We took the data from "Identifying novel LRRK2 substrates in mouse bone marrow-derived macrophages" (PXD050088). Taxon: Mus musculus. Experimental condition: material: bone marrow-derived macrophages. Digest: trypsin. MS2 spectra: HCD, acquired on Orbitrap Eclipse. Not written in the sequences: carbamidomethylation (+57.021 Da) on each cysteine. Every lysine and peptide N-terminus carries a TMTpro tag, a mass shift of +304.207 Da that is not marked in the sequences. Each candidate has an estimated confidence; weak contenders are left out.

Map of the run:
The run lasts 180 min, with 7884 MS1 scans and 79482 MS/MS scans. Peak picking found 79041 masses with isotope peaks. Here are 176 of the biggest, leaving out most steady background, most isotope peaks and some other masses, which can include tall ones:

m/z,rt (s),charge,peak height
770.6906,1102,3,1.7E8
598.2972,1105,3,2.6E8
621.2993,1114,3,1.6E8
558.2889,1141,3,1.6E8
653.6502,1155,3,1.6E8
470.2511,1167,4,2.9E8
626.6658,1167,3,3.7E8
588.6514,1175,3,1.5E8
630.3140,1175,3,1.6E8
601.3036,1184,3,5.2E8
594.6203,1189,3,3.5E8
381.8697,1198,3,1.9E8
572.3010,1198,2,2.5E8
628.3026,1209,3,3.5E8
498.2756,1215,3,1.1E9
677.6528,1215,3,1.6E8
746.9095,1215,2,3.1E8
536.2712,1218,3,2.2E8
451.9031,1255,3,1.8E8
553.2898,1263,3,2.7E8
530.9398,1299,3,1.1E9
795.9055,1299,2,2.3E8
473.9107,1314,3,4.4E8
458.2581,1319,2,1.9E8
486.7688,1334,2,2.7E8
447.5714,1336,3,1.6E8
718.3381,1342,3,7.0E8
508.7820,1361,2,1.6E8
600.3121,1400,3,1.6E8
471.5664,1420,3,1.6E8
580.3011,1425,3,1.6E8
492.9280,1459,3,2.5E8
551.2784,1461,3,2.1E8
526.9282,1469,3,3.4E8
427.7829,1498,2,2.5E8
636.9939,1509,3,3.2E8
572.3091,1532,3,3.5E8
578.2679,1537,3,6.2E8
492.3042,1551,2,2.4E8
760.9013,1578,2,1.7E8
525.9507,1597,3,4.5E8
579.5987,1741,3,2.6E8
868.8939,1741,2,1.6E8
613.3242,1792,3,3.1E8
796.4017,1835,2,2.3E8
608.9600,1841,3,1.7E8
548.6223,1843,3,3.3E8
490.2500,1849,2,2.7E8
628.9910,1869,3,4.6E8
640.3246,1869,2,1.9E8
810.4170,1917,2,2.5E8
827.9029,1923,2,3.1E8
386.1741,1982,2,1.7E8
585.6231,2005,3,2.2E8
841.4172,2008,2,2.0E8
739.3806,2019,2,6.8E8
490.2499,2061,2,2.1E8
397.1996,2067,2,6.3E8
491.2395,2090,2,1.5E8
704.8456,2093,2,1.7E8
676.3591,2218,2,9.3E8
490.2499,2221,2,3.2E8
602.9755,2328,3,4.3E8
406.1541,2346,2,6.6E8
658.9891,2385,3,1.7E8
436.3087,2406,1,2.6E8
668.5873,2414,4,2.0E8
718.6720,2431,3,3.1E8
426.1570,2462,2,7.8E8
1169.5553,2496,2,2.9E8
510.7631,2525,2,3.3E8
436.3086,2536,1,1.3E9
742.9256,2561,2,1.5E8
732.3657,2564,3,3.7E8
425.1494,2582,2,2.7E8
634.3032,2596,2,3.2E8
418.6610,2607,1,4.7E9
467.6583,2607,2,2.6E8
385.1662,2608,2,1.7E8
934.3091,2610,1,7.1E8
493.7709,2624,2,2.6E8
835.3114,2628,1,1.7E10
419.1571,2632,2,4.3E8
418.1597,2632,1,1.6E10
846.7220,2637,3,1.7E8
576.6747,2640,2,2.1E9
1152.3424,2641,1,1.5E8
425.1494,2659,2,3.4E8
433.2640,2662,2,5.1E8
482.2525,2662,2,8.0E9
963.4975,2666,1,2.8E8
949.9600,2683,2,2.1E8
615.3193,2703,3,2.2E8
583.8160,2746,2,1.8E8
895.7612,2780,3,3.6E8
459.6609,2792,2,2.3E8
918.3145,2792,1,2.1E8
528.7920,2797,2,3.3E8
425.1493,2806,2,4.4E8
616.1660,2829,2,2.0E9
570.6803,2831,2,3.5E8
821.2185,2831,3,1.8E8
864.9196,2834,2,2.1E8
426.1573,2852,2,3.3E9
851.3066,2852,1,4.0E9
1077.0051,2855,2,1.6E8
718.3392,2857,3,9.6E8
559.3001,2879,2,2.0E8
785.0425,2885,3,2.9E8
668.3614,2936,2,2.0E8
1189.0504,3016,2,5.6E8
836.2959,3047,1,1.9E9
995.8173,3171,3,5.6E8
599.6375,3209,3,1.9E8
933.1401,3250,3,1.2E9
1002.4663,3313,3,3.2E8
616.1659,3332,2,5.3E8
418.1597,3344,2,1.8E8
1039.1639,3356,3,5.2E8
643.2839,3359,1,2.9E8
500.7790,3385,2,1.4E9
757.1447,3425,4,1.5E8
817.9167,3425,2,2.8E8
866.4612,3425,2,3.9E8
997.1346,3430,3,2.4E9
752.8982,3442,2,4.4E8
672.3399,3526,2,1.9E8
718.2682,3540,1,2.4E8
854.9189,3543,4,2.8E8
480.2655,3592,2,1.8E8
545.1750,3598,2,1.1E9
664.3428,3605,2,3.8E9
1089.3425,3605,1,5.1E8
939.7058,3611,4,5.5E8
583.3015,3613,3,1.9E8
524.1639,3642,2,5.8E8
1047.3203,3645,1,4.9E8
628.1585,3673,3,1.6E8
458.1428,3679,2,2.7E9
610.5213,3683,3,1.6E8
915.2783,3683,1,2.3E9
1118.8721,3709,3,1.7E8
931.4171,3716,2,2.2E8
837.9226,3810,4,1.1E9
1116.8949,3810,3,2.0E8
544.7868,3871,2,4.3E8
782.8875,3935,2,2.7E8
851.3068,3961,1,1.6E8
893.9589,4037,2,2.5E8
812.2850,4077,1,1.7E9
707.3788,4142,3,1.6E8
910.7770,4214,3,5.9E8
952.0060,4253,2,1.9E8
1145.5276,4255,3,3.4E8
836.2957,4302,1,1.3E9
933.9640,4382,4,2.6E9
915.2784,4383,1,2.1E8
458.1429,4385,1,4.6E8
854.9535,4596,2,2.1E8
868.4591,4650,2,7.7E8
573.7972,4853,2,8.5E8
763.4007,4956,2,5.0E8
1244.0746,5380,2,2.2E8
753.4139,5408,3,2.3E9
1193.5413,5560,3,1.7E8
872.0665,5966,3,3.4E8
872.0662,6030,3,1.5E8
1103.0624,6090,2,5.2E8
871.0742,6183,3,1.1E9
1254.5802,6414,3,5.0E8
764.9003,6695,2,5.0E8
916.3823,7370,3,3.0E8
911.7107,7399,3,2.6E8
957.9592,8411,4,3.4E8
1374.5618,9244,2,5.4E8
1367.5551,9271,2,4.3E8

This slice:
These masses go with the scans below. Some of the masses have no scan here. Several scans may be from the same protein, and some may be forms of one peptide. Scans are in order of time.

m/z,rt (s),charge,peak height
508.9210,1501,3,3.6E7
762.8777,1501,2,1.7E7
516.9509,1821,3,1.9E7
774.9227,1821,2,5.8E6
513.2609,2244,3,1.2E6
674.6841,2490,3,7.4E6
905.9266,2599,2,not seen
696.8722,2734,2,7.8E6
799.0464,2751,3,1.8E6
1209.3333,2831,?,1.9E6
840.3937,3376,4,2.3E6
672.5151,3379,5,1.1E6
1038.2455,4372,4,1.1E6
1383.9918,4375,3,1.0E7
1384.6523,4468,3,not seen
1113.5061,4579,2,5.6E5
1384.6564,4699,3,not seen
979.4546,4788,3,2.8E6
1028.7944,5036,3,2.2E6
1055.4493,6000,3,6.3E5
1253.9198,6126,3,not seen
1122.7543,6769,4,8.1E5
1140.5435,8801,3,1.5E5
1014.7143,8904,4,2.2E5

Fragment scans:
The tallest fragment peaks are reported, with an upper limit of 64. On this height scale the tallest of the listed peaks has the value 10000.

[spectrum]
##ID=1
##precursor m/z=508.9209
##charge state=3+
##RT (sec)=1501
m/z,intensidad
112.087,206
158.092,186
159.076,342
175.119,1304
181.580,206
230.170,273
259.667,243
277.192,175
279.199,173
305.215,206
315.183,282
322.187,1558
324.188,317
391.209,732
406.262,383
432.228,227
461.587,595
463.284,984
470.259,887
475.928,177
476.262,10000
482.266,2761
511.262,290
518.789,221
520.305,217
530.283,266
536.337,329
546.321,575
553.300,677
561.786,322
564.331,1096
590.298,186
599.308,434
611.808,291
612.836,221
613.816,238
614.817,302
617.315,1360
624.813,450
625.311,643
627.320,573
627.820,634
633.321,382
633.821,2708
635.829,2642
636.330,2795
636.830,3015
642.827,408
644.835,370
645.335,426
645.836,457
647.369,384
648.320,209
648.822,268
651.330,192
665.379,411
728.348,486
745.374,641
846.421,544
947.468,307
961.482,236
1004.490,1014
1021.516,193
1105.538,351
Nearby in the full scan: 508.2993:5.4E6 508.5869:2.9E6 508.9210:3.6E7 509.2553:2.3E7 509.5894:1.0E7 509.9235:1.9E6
Identified fragments:
- y1 +R, 175.119
- y2 +F, 322.187
- b1 +T, 406.262
- b2 +G, 463.284
- b3 +T, 564.331
- b4 +T, 665.379
- b7(2+) +QSR, 518.789
- y1-17, 158.092
- y3-98, 391.209
- y7-98(2+), 432.228
- y9-98, 1021.516
- y9-98(2+), 511.262
- b3-18, 546.321
- b4-18, 647.369
- b8-98(2+), 553.300
- a3, 536.337
- prec-98(3+), 476.262
- imm(R-17), 112.087
- whole tag, 305.215
Candidates:
  TGTTQSRS(ph)FR, 0.95
Source protein: PDZ and LIM domain protein 5 (Pdlim5, Q8CI51)

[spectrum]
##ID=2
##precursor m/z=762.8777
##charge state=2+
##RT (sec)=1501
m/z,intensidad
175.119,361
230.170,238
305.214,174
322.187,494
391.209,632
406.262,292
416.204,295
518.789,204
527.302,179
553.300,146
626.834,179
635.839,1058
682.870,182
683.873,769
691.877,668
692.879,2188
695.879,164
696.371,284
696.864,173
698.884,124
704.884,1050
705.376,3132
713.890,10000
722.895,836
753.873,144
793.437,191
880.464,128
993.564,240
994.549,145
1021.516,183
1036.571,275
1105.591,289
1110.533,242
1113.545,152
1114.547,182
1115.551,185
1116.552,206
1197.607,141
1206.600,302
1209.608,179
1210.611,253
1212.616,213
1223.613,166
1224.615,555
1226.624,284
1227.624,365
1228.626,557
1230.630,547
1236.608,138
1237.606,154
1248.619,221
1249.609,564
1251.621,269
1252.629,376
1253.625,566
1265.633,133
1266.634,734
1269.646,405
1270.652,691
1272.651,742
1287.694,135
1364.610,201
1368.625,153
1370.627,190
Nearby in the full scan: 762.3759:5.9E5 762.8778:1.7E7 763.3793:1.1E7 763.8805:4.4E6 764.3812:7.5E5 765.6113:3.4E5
Same neutral mass as scan 1, at another charge and at about the same time. Recurring here: scan 1's b1, b7(2+), y1 and y2.
Identified fragments:
- y1 +R, 175.119
- y2 +F, 322.187
- b1 +T, 406.262
- b5, 793.437
- b6 +S, 880.464
- b7 +R, 1036.571
- b7(2+), 518.789
- y3-98, 391.209
- y9-98, 1021.516
- b8-98, 1105.591
- b8-98(2+), 553.300
- b9-98(2+), 626.834
- prec-98(2+), 713.890
- prec-18(2+), 753.873
- whole tag, 305.214
Candidates:
  TGTTQSRS(ph)FR, 0.99
Source protein: PDZ and LIM domain protein 5 (Pdlim5, Q8CI51)

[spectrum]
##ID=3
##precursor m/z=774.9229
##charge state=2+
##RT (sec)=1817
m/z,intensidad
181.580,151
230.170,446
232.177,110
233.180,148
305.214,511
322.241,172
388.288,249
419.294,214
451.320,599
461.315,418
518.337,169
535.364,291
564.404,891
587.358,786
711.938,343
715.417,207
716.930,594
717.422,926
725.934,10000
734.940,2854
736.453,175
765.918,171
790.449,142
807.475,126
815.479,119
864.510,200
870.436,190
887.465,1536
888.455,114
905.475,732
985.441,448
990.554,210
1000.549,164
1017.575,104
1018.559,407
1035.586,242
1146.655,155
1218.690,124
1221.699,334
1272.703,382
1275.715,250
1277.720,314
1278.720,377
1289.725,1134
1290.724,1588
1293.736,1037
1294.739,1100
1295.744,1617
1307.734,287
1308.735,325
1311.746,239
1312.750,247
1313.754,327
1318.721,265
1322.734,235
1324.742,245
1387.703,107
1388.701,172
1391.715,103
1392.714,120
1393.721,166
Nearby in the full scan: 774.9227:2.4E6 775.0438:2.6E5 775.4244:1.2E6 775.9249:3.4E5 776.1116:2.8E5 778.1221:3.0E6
Identified fragments:
- y1 +K, 451.320
- y2 +I, 564.404
- y4 +GD, 736.453
- y5 +Q, 864.510
- b1 +R, 461.315
- b2 +G, 518.337
- b6, 985.441
- y7-98, 990.554
- b3-98, 587.358
- b4-98, 715.417
- b6-98, 887.465
- b7-98, 1000.549
- prec-98(2+), 725.934
- prec-18(2+), 765.918
- whole tag, 305.214
Candidates:
  RGS(ph)QGDIK, 0.99
Source protein: PDZ and LIM domain protein 5 (Pdlim5, Q8CI51)

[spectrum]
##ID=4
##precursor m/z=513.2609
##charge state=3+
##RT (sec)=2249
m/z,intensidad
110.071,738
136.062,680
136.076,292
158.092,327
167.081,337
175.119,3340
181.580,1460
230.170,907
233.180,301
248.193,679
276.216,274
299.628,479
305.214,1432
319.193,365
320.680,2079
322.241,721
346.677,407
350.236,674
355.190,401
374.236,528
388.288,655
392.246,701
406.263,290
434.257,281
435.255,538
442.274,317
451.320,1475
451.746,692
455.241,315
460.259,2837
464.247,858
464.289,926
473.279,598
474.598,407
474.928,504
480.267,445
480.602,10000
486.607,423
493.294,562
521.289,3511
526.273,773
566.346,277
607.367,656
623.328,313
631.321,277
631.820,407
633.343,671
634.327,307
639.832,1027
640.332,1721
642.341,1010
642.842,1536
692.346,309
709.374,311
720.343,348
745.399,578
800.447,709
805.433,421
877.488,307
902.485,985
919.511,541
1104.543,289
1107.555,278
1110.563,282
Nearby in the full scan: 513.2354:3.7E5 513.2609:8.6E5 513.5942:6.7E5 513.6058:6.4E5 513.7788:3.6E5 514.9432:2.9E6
Identified fragments:
- y1 +R, 175.119
- y5(2+), 320.680
- b1 +S, 392.246
- b2 +E, 521.289
- y1-17, 158.092
- y4-17, 526.273
- y5-17, 623.328
- y6-98, 709.374
- y6-98(2+), 355.190
- y8-98, 919.511
- y8-98(2+), 460.259
- b5-98, 800.447
- b9-98(2+), 633.343
- a2, 493.294
- prec-98(3+), 480.602
- whole tag, 305.214
Candidates:
  SEPIS(ph)PPRDR, 0.99
Source protein: Isoform 3 of Myocyte-specific enhancer factor 2A (Mef2a, Q60929-3) (or a close relative)

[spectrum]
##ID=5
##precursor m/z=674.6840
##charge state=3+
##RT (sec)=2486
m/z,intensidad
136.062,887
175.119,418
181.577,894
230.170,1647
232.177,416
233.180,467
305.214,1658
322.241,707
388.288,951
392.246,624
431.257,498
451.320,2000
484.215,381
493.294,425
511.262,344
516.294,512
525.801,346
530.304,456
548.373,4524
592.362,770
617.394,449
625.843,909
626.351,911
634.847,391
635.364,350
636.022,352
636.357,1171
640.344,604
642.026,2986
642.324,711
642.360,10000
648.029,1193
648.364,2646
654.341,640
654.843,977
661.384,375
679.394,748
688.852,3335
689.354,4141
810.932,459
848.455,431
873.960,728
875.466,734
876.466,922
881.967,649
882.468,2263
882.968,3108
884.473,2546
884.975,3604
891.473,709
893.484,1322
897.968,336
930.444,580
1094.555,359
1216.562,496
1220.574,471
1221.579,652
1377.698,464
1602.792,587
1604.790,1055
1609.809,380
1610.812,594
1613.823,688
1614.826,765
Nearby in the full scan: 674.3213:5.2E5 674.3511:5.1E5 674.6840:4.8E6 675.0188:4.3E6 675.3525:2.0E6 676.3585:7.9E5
Identified fragments:
- y1 +K, 451.320
- y2 +P, 548.373
- b1 +S, 392.246
- b2 +T, 493.294
- b3 +V, 592.362
- b4 +S, 679.394
- b6 +VD, 893.484
- b9(2+) +REE, 654.341
- y3-98, 617.394
- b4-18, 661.384
- b7-18(2+), 516.294
- b10-98(2+), 688.852
- prec-98(3+), 642.026
- whole tag, 305.214
- b9(2+) isotope, 654.843
- b10-98(2+) isotope, 689.354
Candidates:
  STVSVDREES(ph)PK, 0.99
Source protein: Solute carrier family 22 member 4 (Slc22a4, Q9Z306)

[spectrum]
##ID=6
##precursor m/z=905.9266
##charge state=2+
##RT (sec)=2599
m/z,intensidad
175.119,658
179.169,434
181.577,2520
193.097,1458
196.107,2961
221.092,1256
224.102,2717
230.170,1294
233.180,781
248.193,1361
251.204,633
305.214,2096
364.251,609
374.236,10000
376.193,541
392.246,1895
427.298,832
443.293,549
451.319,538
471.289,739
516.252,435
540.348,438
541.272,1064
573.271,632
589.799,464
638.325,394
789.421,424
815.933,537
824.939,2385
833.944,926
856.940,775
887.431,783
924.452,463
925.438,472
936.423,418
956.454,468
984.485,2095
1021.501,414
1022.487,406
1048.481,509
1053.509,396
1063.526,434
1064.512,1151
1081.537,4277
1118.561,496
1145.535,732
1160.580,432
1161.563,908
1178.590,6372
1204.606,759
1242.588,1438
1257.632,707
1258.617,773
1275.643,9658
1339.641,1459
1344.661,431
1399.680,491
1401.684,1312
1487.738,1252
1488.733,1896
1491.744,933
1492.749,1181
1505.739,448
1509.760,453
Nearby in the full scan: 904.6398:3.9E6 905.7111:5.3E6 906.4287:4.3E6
Identified fragments:
- y1 +R, 175.119
- y3 +NS, 376.193
- y11, 1048.481
- y12 +P, 1145.535
- y12(2+), 573.271
- y13 +P, 1242.588
- y14 +P, 1339.641
- y5-64, 516.252
- y10-64, 887.431
- y11-64, 984.485
- y12-64, 1081.537
- y13-64, 1178.590
- y14-64, 1275.643
- b2-98, 471.289
- b7-18, 956.454
- a2, 541.272
- a3, 638.325
- prec-98(2+), 856.940
- whole tag, 305.214
Candidates:
  S(ph)PPPPGGGSLGM(ox)NSR, 0.90
Source protein: Isoform 3 of Myocyte-specific enhancer factor 2A (Mef2a, Q60929-3) (or a close relative)

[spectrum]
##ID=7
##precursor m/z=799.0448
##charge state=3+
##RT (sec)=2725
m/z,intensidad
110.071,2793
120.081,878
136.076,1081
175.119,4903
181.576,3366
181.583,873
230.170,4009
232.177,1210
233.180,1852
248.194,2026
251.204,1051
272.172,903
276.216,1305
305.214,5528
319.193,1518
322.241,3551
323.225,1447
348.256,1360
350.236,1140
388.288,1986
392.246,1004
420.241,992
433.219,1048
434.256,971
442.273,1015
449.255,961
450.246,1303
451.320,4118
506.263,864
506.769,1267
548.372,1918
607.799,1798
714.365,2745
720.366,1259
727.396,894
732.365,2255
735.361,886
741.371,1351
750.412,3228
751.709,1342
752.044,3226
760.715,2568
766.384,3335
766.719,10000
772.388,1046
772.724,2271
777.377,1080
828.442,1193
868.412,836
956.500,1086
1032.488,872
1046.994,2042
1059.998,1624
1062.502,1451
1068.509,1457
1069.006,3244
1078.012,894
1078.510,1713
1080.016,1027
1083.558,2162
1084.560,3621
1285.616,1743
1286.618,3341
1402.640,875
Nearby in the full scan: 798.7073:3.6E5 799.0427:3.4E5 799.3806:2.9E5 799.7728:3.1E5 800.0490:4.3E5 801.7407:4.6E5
Identified fragments:
- y1 +R, 175.119
- y3 +FQ, 450.246
- y8, 1083.558
- y10 +SD, 1285.616
- b1 +H, 442.273
- y3-17, 433.219
- b7-98(2+), 506.263
- b11-98(2+), 735.361
- imm(H), 110.071
- imm(F), 120.081
- imm(Y), 136.076
- whole tag, 305.214
- b7-98(2+) isotope, 506.769
- y8 isotope, 1084.560
- y10 isotope, 1286.618
Candidates:
  HGART(ph)SDSDQQTYLFQR selected as M+1, 0.75
Source protein: Optineurin (Optn, Q8K3K8), if the peptide is right

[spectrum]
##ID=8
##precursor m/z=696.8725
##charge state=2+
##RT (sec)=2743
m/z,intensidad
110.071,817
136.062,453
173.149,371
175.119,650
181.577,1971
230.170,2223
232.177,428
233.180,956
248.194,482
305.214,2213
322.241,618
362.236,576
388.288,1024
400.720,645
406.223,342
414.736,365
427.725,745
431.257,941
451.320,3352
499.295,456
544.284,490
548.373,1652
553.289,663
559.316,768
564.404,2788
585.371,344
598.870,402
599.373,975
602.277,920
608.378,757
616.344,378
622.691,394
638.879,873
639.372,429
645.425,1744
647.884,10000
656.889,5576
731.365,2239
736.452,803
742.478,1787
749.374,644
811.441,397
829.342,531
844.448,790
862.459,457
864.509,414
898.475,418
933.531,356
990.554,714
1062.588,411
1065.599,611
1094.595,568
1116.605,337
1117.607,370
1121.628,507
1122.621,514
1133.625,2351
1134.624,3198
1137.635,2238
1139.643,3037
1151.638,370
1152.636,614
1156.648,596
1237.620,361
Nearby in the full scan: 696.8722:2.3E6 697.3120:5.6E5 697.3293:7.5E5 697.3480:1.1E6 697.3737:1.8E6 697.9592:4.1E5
Compared with scan 3, this peptide measures about 156.10 Da lighter. Shared peaks include that scan's y1, y2, y4 and y5. Shifted by that mass: that scan's b2 to 362.236 (b1 here), b6 to 829.342 (b5 here).
Identified fragments:
- y1 +K, 451.320
- y2 +I, 564.404
- y4 +GD, 736.452
- y5 +Q, 864.509
- b1 +G, 362.236
- b5, 829.342
- y6-98, 933.531
- b2-98, 431.257
- b3-98, 559.316
- b5-98, 731.365
- b6-98, 844.448
- prec-98(2+), 647.884
- whole tag, 305.214
Candidates:
  GS(ph)QGDIK, 0.99
Source protein: PDZ and LIM domain protein 5 (Pdlim5, Q8CI51)

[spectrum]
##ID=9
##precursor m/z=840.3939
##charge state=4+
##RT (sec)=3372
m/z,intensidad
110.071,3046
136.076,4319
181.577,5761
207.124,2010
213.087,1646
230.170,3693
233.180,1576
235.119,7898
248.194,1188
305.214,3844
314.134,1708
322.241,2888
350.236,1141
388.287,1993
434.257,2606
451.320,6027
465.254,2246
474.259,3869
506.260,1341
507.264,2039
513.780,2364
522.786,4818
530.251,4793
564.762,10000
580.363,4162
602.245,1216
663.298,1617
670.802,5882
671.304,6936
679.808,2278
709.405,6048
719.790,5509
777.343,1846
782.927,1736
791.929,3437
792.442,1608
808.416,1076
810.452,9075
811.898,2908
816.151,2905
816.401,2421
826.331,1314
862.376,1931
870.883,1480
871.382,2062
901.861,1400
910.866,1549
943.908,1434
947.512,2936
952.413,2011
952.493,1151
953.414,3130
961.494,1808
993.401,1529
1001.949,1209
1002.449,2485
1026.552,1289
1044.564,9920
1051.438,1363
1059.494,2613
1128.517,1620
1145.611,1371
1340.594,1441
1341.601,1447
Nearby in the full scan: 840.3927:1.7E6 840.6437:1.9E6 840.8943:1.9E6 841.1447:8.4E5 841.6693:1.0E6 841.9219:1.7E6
Identified fragments:
- y1 +K, 451.320
- y2 +E, 580.363
- y3 +E, 709.405
- y4 +T, 810.452
- y5 +H, 947.512
- y5(2+), 474.259
- y6 +P, 1044.564
- y6(2+), 522.786
- y7 +T, 1145.611
- b1 +E, 434.257
- b6, 1059.494
- b6(2+), 530.251
- b9(2+) +S(ph)PD, 719.790
- y4-18, 792.442
- y5-18(2+), 465.254
- y6-18, 1026.552
- y6-18(2+), 513.780
- b7-98, 1128.517
- b7-98(2+), 564.762
- b9-98, 1340.594
- b9-98(2+), 670.802
- b13-98(2+), 870.883
- b13-18(2+), 910.866
- b14-98(2+), 952.413
- b15-98(2+), 1001.949
- int PH-28, 207.124
- int PD, 213.087
- int PH, 235.119
- int PDT, 314.134
- int PDTSYV, 663.298
- imm(H), 110.071
- imm(Y), 136.076
- whole tag, 305.214
- b9-98(2+) isotope, 671.304
- b13-98(2+) isotope, 871.382
- b15-98(2+) isotope, 1002.449
- b9-98 isotope, 1341.601
Candidates:
  EHRGCDS(ph)PDPDTSYVLTPHTEEK, 0.99
Source protein: Isoform 3 of Myocyte-specific enhancer factor 2A (Mef2a, Q60929-3)

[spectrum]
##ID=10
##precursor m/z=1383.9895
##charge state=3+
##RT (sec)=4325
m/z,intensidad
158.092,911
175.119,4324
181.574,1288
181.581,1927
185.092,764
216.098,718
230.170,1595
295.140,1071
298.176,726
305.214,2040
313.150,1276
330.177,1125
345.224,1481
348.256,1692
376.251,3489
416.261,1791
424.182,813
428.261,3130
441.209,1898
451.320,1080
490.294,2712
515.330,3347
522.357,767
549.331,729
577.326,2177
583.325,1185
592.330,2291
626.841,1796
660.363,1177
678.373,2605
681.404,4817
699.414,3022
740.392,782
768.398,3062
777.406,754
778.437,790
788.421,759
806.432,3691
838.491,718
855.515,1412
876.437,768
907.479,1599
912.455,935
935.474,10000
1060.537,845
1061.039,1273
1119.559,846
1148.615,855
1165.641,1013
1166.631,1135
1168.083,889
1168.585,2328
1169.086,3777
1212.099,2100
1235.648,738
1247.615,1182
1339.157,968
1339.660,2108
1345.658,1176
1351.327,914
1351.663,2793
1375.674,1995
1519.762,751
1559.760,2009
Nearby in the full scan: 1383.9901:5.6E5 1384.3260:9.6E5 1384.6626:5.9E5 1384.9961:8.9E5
Identified fragments:
- y1 +R, 175.119
- y3 +GL, 345.224
- y4 +A, 416.261
- y5 +V, 515.330
- y7 +PS, 699.414
- y8 +R, 855.515
- y8(2+), 428.261
- y12(2+), 592.330
- b1 +A, 376.251
- b2 +N, 490.294
- b3 +S, 577.326
- b4 +T, 678.373
- b5 +Q, 806.432
- b6 +E, 935.474
- b8 +PS, 1119.559
- b9 +Q, 1247.615
- b10 +Q, 1375.674
- y1-17, 158.092
- y7-18, 681.404
- y8-17, 838.491
- y12-18, 1165.641
- y12-17, 1166.631
- y12-18(2+), 583.325
- y13-98(2+), 626.841
- y16-98(2+), 768.398
- y18-98(2+), 876.437
- y22-98(2+), 1060.537
- y25-98(2+), 1168.083
- y29-98(2+), 1339.157
- b4-18, 660.363
- b5-18, 788.421
- a1, 348.256
- a3, 549.331
- a5, 778.437
- a6, 907.479
- prec-98(3+), 1351.327
- int PS, 185.092
- int SQ, 216.098
- int PSQ-18, 295.140
- int SPL, 298.176
- int PSQ, 313.150
- int PSQQ, 441.209
- whole tag, 305.214
- y22-98(2+) isotope, 1061.039
- y25-98(2+) isotope, 1168.585
- y25-98(2+) 2nd isotope, 1169.086
- y29-98(2+) isotope, 1339.660
- prec-98(3+) isotope, 1351.663
Candidates:
  ANSTQEPSQQPASSGASPLSASEGPES(ph)PGSSRPSVAGLR, 0.85
  ANSTQEPSQQPASSGASPLSASEGPESPGSS(ph)RPSVAGLR, 0.10
These differ only in where the modification sits.
Source protein: PDZ and LIM domain protein 5 (Pdlim5, Q8CI51)

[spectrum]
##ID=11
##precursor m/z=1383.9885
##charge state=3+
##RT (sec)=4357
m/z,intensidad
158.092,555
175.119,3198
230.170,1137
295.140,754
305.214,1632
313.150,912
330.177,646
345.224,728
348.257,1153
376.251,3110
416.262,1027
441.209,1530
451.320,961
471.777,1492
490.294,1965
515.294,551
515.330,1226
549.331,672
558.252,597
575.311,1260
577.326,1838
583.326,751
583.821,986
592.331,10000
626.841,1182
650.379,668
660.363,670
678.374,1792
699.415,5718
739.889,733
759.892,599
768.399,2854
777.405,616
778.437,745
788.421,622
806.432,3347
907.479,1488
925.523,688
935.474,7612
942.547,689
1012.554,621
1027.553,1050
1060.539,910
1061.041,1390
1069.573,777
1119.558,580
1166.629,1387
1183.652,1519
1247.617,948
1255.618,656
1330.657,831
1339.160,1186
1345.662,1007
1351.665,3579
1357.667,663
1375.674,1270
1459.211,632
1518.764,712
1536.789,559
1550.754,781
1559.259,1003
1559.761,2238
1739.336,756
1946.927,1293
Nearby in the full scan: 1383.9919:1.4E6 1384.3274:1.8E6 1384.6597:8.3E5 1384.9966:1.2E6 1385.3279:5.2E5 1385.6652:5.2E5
The same precursor as scan 10. Recurring here: that scan's b9, b10, y1, y3, y4, y5, y7 and y12(2+).
Identified fragments:
- y1 +R, 175.119
- y3 +GL, 345.224
- y4 +A, 416.262
- y5 +V, 515.330
- y7 +PS, 699.415
- y9 +SR, 942.547
- y9(2+), 471.777
- y10(2+) +S, 515.294
- y12 +PG, 1183.652
- y12(2+), 592.331
- b1 +A, 376.251
- b2 +N, 490.294
- b3 +S, 577.326
- b4 +T, 678.374
- b5 +Q, 806.432
- b6 +E, 935.474
- b8 +PS, 1119.558
- b9 +Q, 1247.617
- b10 +Q, 1375.674
- y1-17, 158.092
- y9-17, 925.523
- y10-17, 1012.554
- y11-17, 1069.573
- y12-17, 1166.629
- y12-18(2+), 583.326
- y12-17(2+), 583.821
- y13-98(2+), 626.841
- y15-98(2+), 739.889
- y16-98(2+), 768.399
- y22-98(2+), 1060.539
- y29-98(2+), 1339.160
- y33-98(2+), 1559.259
- b4-18, 660.363
- b5-18, 788.421
- b10-18, 1357.667
- a1, 348.257
- a3, 549.331
- a4, 650.379
- a5, 778.437
- a6, 907.479
- int PSQ-18, 295.140
- int PSQ, 313.150
- int PSQQ, 441.209
- whole tag, 305.214
- y22-98(2+) isotope, 1061.041
- y33-98(2+) isotope, 1559.761
Candidates:
  ANSTQEPSQQPASSGASPLSASEGPES(ph)PGSSRPSVAGLR, 0.98
Source protein: PDZ and LIM domain protein 5 (Pdlim5, Q8CI51)

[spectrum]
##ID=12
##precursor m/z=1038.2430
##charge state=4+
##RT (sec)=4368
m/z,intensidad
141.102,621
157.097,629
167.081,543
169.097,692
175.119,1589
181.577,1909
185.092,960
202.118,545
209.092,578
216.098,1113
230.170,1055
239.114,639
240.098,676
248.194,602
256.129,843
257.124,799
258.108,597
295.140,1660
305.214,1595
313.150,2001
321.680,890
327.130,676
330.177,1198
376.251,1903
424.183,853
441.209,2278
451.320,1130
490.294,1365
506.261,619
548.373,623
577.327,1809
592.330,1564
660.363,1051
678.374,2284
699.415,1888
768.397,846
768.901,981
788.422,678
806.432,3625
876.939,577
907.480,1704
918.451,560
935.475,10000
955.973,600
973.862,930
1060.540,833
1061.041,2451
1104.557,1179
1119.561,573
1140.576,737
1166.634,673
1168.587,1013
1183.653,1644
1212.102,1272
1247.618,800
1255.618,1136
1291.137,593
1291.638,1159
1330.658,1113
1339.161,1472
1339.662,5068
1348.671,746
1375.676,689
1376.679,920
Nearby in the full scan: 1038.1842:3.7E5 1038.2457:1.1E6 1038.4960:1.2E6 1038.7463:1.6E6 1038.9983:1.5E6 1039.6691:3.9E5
Same neutral mass as scan 11, in a different charge state and at about the same time. Shared peaks include that scan's b6, b8, b9, b10, y1, y7, y12 and y12(2+).
Identified fragments:
- y1 +R, 175.119
- y7, 699.415
- y12, 1183.653
- y12(2+), 592.330
- b1 +A, 376.251
- b2 +N, 490.294
- b3 +S, 577.327
- b4 +T, 678.374
- b5 +Q, 806.432
- b6 +E, 935.475
- b8 +PS, 1119.561
- b9 +Q, 1247.618
- b10 +Q, 1375.676
- y12-17, 1166.634
- y16-98(2+), 768.397
- y22-98(2+), 1060.540
- y29-98(2+), 1339.161
- b4-18, 660.363
- b5-18, 788.422
- b6-17, 918.451
- a6, 907.480
- int PA-28, 141.102
- int PS-28, 157.097
- int PS-18, 167.081
- int PA, 169.097
- int PS, 185.092
- int SQ, 216.098
- int QE-18, 240.098
- int PAS, 256.129
- int QQ, 257.124
- int QE, 258.108
- int PSQ-18, 295.140
- int PSQ, 313.150
- int PSQQ, 441.209
- whole tag, 305.214
- y16-98(2+) isotope, 768.901
- b10 isotope, 1376.679
Candidates:
  ANSTQEPSQQPASSGASPLSASEGPES(ph)PGSSRPSVAGLR, 0.85
Source protein: PDZ and LIM domain protein 5 (Pdlim5, Q8CI51)

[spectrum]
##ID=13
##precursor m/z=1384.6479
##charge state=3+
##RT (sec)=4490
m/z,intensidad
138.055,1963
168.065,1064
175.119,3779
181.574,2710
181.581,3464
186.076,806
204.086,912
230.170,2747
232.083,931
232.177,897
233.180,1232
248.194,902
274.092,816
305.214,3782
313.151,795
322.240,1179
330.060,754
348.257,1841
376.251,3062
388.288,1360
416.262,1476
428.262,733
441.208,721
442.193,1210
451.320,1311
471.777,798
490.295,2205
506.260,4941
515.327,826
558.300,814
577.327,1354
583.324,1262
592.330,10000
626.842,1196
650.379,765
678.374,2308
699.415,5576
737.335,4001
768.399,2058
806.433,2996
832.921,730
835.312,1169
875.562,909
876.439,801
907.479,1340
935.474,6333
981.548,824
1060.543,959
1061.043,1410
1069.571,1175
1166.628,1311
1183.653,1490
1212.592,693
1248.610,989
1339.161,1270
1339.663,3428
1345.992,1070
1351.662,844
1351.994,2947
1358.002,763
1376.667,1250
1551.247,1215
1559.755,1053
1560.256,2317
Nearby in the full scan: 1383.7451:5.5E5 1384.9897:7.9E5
Identified fragments:
- y1 +R, 175.119
- y4 +AGL, 416.262
- y5 +V, 515.327
- y7 +PS, 699.415
- y8(2+) +R, 428.262
- y9(2+) +S, 471.777
- y12 +PGS, 1183.653
- y12(2+), 592.330
- b1 +A, 376.251
- b2 +N, 490.295
- b3 +S, 577.327
- b4 +T, 678.374
- b5 +Q, 806.433
- b6 +E, 935.474
- y11-17, 1069.571
- y12-17, 1166.628
- y12-18(2+), 583.324
- y13-98(2+), 626.842
- y16-98(2+), 768.399
- y17-98(2+), 832.921
- y18-98(2+), 876.439
- y22-98(2+), 1060.543
- y29-98(2+), 1339.161
- a1, 348.257
- a4, 650.379
- a6, 907.479
- int PSQ, 313.151
- int PSQQ, 441.208
- int QEPS, 442.193
- whole tag, 305.214
- y22-98(2+) isotope, 1061.043
- y29-98(2+) isotope, 1339.663
Candidates:
  ANSTQEPSQQPASSGASPLSASEGPES(ph)PGSSRPSVAGLR selected as M+2, 0.90
Source protein: PDZ and LIM domain protein 5 (Pdlim5, Q8CI51)

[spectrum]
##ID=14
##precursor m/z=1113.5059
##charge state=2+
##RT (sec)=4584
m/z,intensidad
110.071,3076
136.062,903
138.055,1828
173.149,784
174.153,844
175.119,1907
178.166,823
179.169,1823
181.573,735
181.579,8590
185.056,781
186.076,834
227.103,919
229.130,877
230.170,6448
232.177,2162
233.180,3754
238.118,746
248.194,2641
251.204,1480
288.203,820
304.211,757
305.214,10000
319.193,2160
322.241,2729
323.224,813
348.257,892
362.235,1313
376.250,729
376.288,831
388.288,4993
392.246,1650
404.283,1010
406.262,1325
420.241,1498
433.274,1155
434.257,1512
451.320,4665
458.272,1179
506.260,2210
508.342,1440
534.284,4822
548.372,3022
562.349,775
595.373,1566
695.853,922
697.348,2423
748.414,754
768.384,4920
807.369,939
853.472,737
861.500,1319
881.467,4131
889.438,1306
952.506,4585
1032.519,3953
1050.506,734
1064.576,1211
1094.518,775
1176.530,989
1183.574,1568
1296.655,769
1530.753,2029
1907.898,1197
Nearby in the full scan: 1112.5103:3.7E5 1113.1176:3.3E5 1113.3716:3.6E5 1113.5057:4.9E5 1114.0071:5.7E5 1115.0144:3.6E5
Identified fragments:
- y1 +R, 175.119
- y2 +L, 288.203
- b1 +G, 362.235
- b3 +GD, 534.284
- b4 +Y, 697.348
- b5 +A, 768.384
- b6 +L, 881.467
- b7 +A, 952.506
- y4-64, 458.272
- y7-98, 807.369
- y11-98, 1176.530
- a6, 853.472
- whole tag, 305.214
Candidates:
  GGDYALAPGSQS(ph)SEM(ox)SLR, 0.35
  GGDYALAPGSQSSEM(ox)S(ph)LR, 0.35
  GGDYALAPGSQSS(ph)EM(ox)SLR, 0.20
  GGDYALAPGS(ph)QSSEM(ox)SLR, 0.10
These differ only in where the modification sits.
Source protein: H-2 class I histocompatibility antigen, D-B alpha chain (H2-D1, P01899) (or a close relative)

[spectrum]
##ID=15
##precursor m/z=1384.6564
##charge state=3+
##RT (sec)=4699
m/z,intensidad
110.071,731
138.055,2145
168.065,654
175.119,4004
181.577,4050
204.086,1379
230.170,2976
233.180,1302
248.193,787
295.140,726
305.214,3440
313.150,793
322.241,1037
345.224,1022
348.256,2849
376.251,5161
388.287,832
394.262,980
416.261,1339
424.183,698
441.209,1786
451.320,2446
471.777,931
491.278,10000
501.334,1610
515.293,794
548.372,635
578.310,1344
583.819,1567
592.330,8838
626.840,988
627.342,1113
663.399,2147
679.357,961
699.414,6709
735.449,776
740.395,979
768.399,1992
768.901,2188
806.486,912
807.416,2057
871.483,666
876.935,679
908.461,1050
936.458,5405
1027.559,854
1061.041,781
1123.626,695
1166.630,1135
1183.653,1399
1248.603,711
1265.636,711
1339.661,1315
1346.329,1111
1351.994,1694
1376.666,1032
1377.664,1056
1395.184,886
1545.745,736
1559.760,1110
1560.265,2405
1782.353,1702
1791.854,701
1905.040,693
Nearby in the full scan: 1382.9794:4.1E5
Identified fragments:
- y1 +R, 175.119
- y3 +GL, 345.224
- y4 +A, 416.261
- y7 +PSV, 699.414
- y9(2+) +SR, 471.777
- y10(2+) +S, 515.293
- y12 +PG, 1183.653
- y12(2+), 592.330
- b1 +A, 376.251
- y12-17, 1166.630
- y12-17(2+), 583.819
- y13-98(2+), 626.840
- y16-98(2+), 768.399
- a1, 348.256
- int PSQ-18, 295.140
- int PSQ, 313.150
- int PSQQ, 441.209
- whole tag, 305.214
- y13-98(2+) isotope, 627.342
- y16-98(2+) isotope, 768.901
Candidates:
  ANSTQEPSQQPASSGASPLSASEGPES(ph)PGSSRPSVAGLR selected as M+2, 0.85
Source protein: PDZ and LIM domain protein 5 (Pdlim5, Q8CI51)

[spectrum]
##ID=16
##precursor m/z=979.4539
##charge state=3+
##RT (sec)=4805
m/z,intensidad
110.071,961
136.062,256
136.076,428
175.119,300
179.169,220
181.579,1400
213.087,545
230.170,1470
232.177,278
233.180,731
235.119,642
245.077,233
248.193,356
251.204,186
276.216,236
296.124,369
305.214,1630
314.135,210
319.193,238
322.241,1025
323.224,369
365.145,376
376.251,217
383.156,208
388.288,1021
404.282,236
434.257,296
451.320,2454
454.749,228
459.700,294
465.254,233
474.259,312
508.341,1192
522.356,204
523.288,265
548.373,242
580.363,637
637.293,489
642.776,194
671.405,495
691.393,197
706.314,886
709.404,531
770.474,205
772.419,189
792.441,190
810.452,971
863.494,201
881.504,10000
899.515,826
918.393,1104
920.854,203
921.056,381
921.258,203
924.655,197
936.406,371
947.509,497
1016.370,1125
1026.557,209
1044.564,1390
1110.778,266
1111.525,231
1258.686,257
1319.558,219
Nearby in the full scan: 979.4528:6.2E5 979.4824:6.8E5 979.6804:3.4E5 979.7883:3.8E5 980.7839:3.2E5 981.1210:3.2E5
Compared with scan 9, this peptide measures about 422.21 Da lighter. The peaks in common include scan 9's y1, y2, y3, y4, y5, y5(2+) and y6. Moved by the same mass: that scan's b6 to 637.293 (b3 here).
Identified fragments:
- y1 +K, 451.320
- y2 +E, 580.363
- y3 +E, 709.404
- y4 +T, 810.452
- y5 +H, 947.509
- y5(2+), 474.259
- y6 +P, 1044.564
- y8 +LT, 1258.686
- b3 +GCD, 637.293
- b6 +S(ph)PD, 1016.370
- y3-18, 691.393
- y4-18, 792.441
- y5-18(2+), 465.254
- y6-18, 1026.557
- b4-98, 706.314
- b6-98, 918.393
- int PDT-18, 296.124
- int PDT, 314.135
- imm(H), 110.071
- imm(Y), 136.076
- whole tag, 305.214
Candidates:
  GCDS(ph)PDPDTSYVLTPHTEEK, 0.98
Source protein: Isoform 3 of Myocyte-specific enhancer factor 2A (Mef2a, Q60929-3)

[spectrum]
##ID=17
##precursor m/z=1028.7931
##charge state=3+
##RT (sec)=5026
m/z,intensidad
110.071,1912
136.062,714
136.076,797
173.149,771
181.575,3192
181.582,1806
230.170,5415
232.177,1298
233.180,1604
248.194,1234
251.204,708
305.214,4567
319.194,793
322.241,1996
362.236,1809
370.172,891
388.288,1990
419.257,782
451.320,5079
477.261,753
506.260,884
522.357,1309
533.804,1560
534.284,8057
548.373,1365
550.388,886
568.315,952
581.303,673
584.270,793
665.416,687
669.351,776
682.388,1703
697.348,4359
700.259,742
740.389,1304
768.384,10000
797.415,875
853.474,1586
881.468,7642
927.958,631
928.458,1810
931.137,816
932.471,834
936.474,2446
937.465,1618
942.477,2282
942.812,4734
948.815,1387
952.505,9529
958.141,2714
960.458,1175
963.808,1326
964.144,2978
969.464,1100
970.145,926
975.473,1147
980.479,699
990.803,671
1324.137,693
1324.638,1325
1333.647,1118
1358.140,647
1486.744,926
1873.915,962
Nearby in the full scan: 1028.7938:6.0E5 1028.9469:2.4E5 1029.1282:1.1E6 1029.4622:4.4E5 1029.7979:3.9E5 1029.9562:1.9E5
Identified fragments:
- y2 +KA, 522.357
- y3 +C, 682.388
- y4 +D, 797.415
- y5(2+) +R, 477.261
- y6(2+) +L, 533.804
- b1 +G, 362.236
- b2 +G, 419.257
- b3 +D, 534.284
- b4 +Y, 697.348
- b5 +A, 768.384
- b6 +L, 881.468
- b7 +A, 952.505
- y7-98(2+), 568.315
- a4, 669.351
- a5, 740.389
- a6, 853.474
- imm(Y), 136.076
- whole tag, 305.214
Candidates:
  GGDYALAPGS(ph)QSSEM(ox)S(ph)LRDCKA, 0.40
  GGDYALAPGSQSS(ph)EM(ox)S(ph)LRDCKA, 0.20
  GGDYALAPGSQS(ph)SEM(ox)S(ph)LRDCKA, 0.15
  GGDYALAPGS(ph)QSS(ph)EM(ox)SLRDCKA, 0.10
These differ only in where the modification sits.
Source protein: H-2 class I histocompatibility antigen, D-B alpha chain (H2-D1, P01899) (or a close relative)

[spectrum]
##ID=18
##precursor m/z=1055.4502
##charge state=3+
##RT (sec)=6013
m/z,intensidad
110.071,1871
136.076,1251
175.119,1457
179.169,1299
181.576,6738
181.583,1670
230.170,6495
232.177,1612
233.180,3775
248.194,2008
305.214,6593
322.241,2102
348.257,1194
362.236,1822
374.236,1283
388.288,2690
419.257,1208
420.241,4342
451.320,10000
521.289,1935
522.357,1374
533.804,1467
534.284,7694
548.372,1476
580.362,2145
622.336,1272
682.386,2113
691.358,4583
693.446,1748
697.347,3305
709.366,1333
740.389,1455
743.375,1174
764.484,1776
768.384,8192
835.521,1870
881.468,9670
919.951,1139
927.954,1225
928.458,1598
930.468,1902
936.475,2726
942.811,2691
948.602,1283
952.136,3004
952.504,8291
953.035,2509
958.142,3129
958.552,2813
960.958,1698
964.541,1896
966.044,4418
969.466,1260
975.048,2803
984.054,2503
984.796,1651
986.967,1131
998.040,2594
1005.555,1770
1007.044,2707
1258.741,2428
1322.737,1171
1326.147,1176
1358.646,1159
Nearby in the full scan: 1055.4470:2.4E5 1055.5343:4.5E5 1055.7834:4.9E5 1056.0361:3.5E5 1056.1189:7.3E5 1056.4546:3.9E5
Identified fragments:
- y2 +KA, 522.357
- y3 +C, 682.386
- y6(2+) +LRD, 533.804
- b1 +G, 362.236
- b2 +G, 419.257
- b3 +D, 534.284
- b4 +Y, 697.347
- b5 +A, 768.384
- b6 +L, 881.468
- b7 +A, 952.504
- a5, 740.389
- imm(Y), 136.076
- whole tag, 305.214
Candidates:
  GGDYALAPGS(ph)QSS(ph)EM(ox)S(ph)LRDCKA, 0.30
  GGDYALAPGS(ph)QS(ph)SEM(ox)S(ph)LRDCKA, 0.25
  GGDYALAPGS(ph)QS(ph)S(ph)EM(ox)SLRDCKA, 0.20
  GGDYALAPGSQS(ph)S(ph)EM(ox)S(ph)LRDCKA, 0.15
These differ only in where the modification sits.
Source protein: H-2 class I histocompatibility antigen, D-B alpha chain (H2-D1, P01899) (or a close relative)

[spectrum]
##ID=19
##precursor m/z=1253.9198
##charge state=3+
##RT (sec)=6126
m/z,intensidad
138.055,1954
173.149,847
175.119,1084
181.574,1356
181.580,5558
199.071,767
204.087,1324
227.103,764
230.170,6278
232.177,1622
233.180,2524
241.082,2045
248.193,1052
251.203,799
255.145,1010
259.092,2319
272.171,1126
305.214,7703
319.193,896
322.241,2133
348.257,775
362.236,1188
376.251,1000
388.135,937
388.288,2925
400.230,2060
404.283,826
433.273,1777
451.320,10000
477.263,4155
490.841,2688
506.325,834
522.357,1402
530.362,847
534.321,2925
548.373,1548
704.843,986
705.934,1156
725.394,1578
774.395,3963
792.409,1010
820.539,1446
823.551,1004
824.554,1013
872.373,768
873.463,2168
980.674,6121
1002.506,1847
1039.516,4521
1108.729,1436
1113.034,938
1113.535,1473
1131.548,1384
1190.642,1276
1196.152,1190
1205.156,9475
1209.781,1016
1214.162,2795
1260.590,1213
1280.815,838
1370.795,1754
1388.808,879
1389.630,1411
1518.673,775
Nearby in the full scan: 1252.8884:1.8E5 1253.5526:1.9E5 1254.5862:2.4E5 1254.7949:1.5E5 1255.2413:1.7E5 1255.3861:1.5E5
Identified fragments:
- y1 +K, 451.320
- y3 +PK, 980.674
- y3(2+), 490.841
- y5 +GA, 1108.729
- y6 +T, 1209.781
- y7 +A, 1280.815
- b1 +G, 362.236
- b2 +D, 477.263
- b5 +LS(ph)D, 872.373
- b5-98, 774.395
- b6-98, 873.463
- b7-98, 1002.506
- b8-98, 1131.548
- b9-98, 1260.590
- b10-98, 1389.630
- b11-98, 1518.673
- int EEE, 388.135
- whole tag, 305.214
Candidates:
  GDLS(ph)DVEEEEEEEM(ox)DVDEATGAPKK, 0.99
Source protein: Paired amphipathic helix protein Sin3a (Sin3a, Q60520)

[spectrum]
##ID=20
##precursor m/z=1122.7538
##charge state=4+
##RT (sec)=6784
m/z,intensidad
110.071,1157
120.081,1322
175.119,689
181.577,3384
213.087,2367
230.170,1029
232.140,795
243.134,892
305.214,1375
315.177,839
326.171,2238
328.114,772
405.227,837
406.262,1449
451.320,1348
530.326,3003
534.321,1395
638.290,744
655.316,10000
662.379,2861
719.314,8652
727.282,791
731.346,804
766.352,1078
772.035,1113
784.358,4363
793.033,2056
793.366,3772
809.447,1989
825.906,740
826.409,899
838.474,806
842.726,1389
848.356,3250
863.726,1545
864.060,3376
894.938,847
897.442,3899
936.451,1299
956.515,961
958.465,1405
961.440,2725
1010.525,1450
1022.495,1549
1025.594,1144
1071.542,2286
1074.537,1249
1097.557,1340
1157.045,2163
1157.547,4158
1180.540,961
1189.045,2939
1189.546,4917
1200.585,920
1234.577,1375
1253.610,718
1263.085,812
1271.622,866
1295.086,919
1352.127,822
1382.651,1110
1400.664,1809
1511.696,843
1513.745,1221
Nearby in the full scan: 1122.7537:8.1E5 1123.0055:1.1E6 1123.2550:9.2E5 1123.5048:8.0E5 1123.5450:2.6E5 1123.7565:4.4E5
Identified fragments:
- y1 +R, 175.119
- y2 +G, 232.140
- y6, 719.314
- y7 +E, 848.356
- y8 +L, 961.440
- b1 +T, 406.262
- b2 +Q, 534.321
- b3 +Q, 662.379
- b4 +F, 809.447
- b5 +F, 956.515
- b6 +D, 1071.542
- b7 +E, 1200.585
- b8 +A, 1271.622
- b9 +E, 1400.664
- b10 +L, 1513.745
- b11(2+) +H, 825.906
- b13(2+) +HQ, 958.465
- b14(2+) +Q, 1022.495
- b17(2+) +M(ox)AD, 1189.045
- b17(3+), 793.033
- b19(2+) +PD, 1295.086
- b19(3+), 863.726
- y3-64, 315.177
- y3-17(2+), 181.577
- y6-64, 655.316
- y7-64, 784.358
- y8-64, 897.442
- y9-64, 1010.525
- b8-18, 1253.610
- b9-18, 1382.651
- b17-17(2+), 1180.540
- int DP, 213.087
- int EL, 243.134
- int PDL, 326.171
- int DPD, 328.114
- imm(H), 110.071
- imm(F), 120.081
- whole tag, 305.214
- b17(3+) isotope, 793.366
- b11(2+) isotope, 826.409
- b19(3+) isotope, 864.060
- b17(2+) isotope, 1189.546
Candidates:
  TQQFFDEAELHHQQM(ox)ADPDLLEESSS(ph)LLEPNEM(ox)GR, 0.35
  TQQFFDEAELHHQQM(ox)ADPDLLEESS(ph)SLLEPNEM(ox)GR, 0.30
  TQQFFDEAELHHQQM(ox)ADPDLLEES(ph)SSLLEPNEM(ox)GR, 0.30
These differ only in where the modification sits.
Source protein: V-type proton ATPase 116 kDa subunit a 1 (Atp6v0a1, Q9Z1G4)

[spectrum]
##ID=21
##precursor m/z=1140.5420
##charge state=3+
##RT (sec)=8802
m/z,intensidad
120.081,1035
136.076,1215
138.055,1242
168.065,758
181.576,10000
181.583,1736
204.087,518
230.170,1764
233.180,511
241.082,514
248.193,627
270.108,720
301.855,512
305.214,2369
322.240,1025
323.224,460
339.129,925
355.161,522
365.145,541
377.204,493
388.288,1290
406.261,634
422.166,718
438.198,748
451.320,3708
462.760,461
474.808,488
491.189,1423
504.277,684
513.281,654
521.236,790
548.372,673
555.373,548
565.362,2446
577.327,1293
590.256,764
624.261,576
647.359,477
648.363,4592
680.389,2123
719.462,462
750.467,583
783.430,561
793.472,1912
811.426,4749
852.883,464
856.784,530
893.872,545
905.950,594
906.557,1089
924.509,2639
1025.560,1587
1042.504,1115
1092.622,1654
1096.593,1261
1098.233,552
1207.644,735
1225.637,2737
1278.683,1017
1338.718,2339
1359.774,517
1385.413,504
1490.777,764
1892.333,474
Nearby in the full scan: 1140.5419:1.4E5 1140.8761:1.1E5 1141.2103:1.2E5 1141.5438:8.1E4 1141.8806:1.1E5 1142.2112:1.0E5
Identified fragments:
- y1 +K, 451.320
- y2 +N, 565.362
- y3 +D, 680.389
- y4 +L, 793.472
- y5 +I, 906.557
- y7 +GE, 1092.622
- y8 +D, 1207.644
- y9 +A, 1278.683
- b1 +T, 406.261
- b3 +GN, 577.327
- b4 +A, 648.363
- b5 +Y, 811.426
- b6 +L, 924.509
- b7 +T, 1025.560
- b8 +A, 1096.593
- b9 +E, 1225.637
- b10 +L, 1338.718
- a5, 783.430
- int PDG, 270.108
- imm(Y), 136.076
- whole tag, 305.214
Candidates:
  TGNAYLTAELST(ph)PDGS(ph)VADGEILDNK, 0.45
  TGNAYLTAELS(ph)T(ph)PDGSVADGEILDNK, 0.40
  TGNAYLTAELS(ph)TPDGS(ph)VADGEILDNK, 0.15
These differ only in where the modification sits.
Source protein: Tripartite motif-containing protein 2 (Trim2, Q9ESN6)

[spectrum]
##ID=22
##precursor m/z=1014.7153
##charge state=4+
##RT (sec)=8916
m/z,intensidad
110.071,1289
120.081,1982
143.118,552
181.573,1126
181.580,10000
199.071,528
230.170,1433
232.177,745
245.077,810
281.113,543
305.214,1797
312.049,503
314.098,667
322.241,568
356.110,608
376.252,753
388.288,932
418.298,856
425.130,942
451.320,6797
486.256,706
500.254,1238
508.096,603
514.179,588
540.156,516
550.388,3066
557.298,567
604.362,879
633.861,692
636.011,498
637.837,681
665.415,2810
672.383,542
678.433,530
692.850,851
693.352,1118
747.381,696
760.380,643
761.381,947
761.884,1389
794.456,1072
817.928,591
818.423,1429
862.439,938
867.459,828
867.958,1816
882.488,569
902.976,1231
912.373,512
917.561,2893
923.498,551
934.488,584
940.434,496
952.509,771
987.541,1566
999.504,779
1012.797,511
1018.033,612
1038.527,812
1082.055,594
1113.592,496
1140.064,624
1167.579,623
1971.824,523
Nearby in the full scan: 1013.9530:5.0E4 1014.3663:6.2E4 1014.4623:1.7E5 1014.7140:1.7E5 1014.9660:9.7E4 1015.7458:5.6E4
Identified fragments: no ion series assigned
Candidates: unassigned

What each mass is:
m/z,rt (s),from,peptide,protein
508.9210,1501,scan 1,TGTTQSRS(ph)FR,Pdlim5
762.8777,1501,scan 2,TGTTQSRS(ph)FR,Pdlim5
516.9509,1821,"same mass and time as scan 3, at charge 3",RGS(ph)QGDIK,Pdlim5
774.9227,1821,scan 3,RGS(ph)QGDIK,Pdlim5
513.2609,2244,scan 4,SEPIS(ph)PPRDR,Mef2a (or a close relative)
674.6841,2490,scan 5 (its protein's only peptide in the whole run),STVSVDREES(ph)PK,Slc22a4 (rests on one peptide)
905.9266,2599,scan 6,S(ph)PPPPGGGSLGM(ox)NSR,Mef2a (or a close relative)
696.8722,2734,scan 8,GS(ph)QGDIK,Pdlim5
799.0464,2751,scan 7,HGART(ph)SDSDQQTYLFQR selected as M+1 (uncertain),"Optn, if the peptide is right"
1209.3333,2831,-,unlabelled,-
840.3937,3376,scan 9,EHRGCDS(ph)PDPDTSYVLTPHTEEK,Mef2a
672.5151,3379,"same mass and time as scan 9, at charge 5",EHRGCDS(ph)PDPDTSYVLTPHTEEK,Mef2a
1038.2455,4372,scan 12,ANSTQEPSQQPASSGASPLSASEGPES(ph)PGSSRPSVAGLR,Pdlim5
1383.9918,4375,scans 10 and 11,ANSTQEPSQQPASSGASPLSASEGPES(ph)PGSSRPSVAGLR,Pdlim5
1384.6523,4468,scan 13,ANSTQEPSQQPASSGASPLSASEGPES(ph)PGSSRPSVAGLR selected as M+2,Pdlim5
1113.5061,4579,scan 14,GGDYALAPGSQS(ph)SEM(ox)SLR (site uncertain),H2-D1 (or a close relative)
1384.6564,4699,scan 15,ANSTQEPSQQPASSGASPLSASEGPES(ph)PGSSRPSVAGLR selected as M+2,Pdlim5
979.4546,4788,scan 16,GCDS(ph)PDPDTSYVLTPHTEEK,Mef2a
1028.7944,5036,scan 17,GGDYALAPGS(ph)QSSEM(ox)S(ph)LRDCKA (site uncertain),H2-D1 (or a close relative)
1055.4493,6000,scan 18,GGDYALAPGS(ph)QSS(ph)EM(ox)S(ph)LRDCKA (site uncertain),H2-D1 (or a close relative)
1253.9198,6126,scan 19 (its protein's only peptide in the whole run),GDLS(ph)DVEEEEEEEM(ox)DVDEATGAPKK,Sin3a (rests on one peptide)
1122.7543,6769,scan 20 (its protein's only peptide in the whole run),TQQFFDEAELHHQQM(ox)ADPDLLEESSS(ph)LLEPNEM(ox)GR (site uncertain),Atp6v0a1 (rests on one peptide)
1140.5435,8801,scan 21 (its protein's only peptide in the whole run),TGNAYLTAELST(ph)PDGS(ph)VADGEILDNK (site uncertain),Trim2 (rests on one peptide)
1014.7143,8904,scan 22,unlabelled,-

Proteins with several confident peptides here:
- Scans 1, 2, 3, 8, 10, 11, 12, 13 and 15: 4 peptides of PDZ and LIM domain protein 5 (Pdlim5, Q8CI51). These scans cover residues 226-233, 275-284 and 306-344 of its 591 residues.
- Scans 4, 6, 9 and 16: 4 peptides of Isoform 3 of Myocyte-specific enhancer factor 2A (Mef2a, Q60929-3). These scans cover residues 92-114, 255-269 and 396-405 of its 492 residues. 2 of the peptides could also come from a close relative.
- Scans 14, 17 and 18: 2 peptides of H-2 class I histocompatibility antigen, D-B alpha chain (H2-D1, P01899). These scans cover residues 341-362 of its 362 residues. Each could also come from a close relative.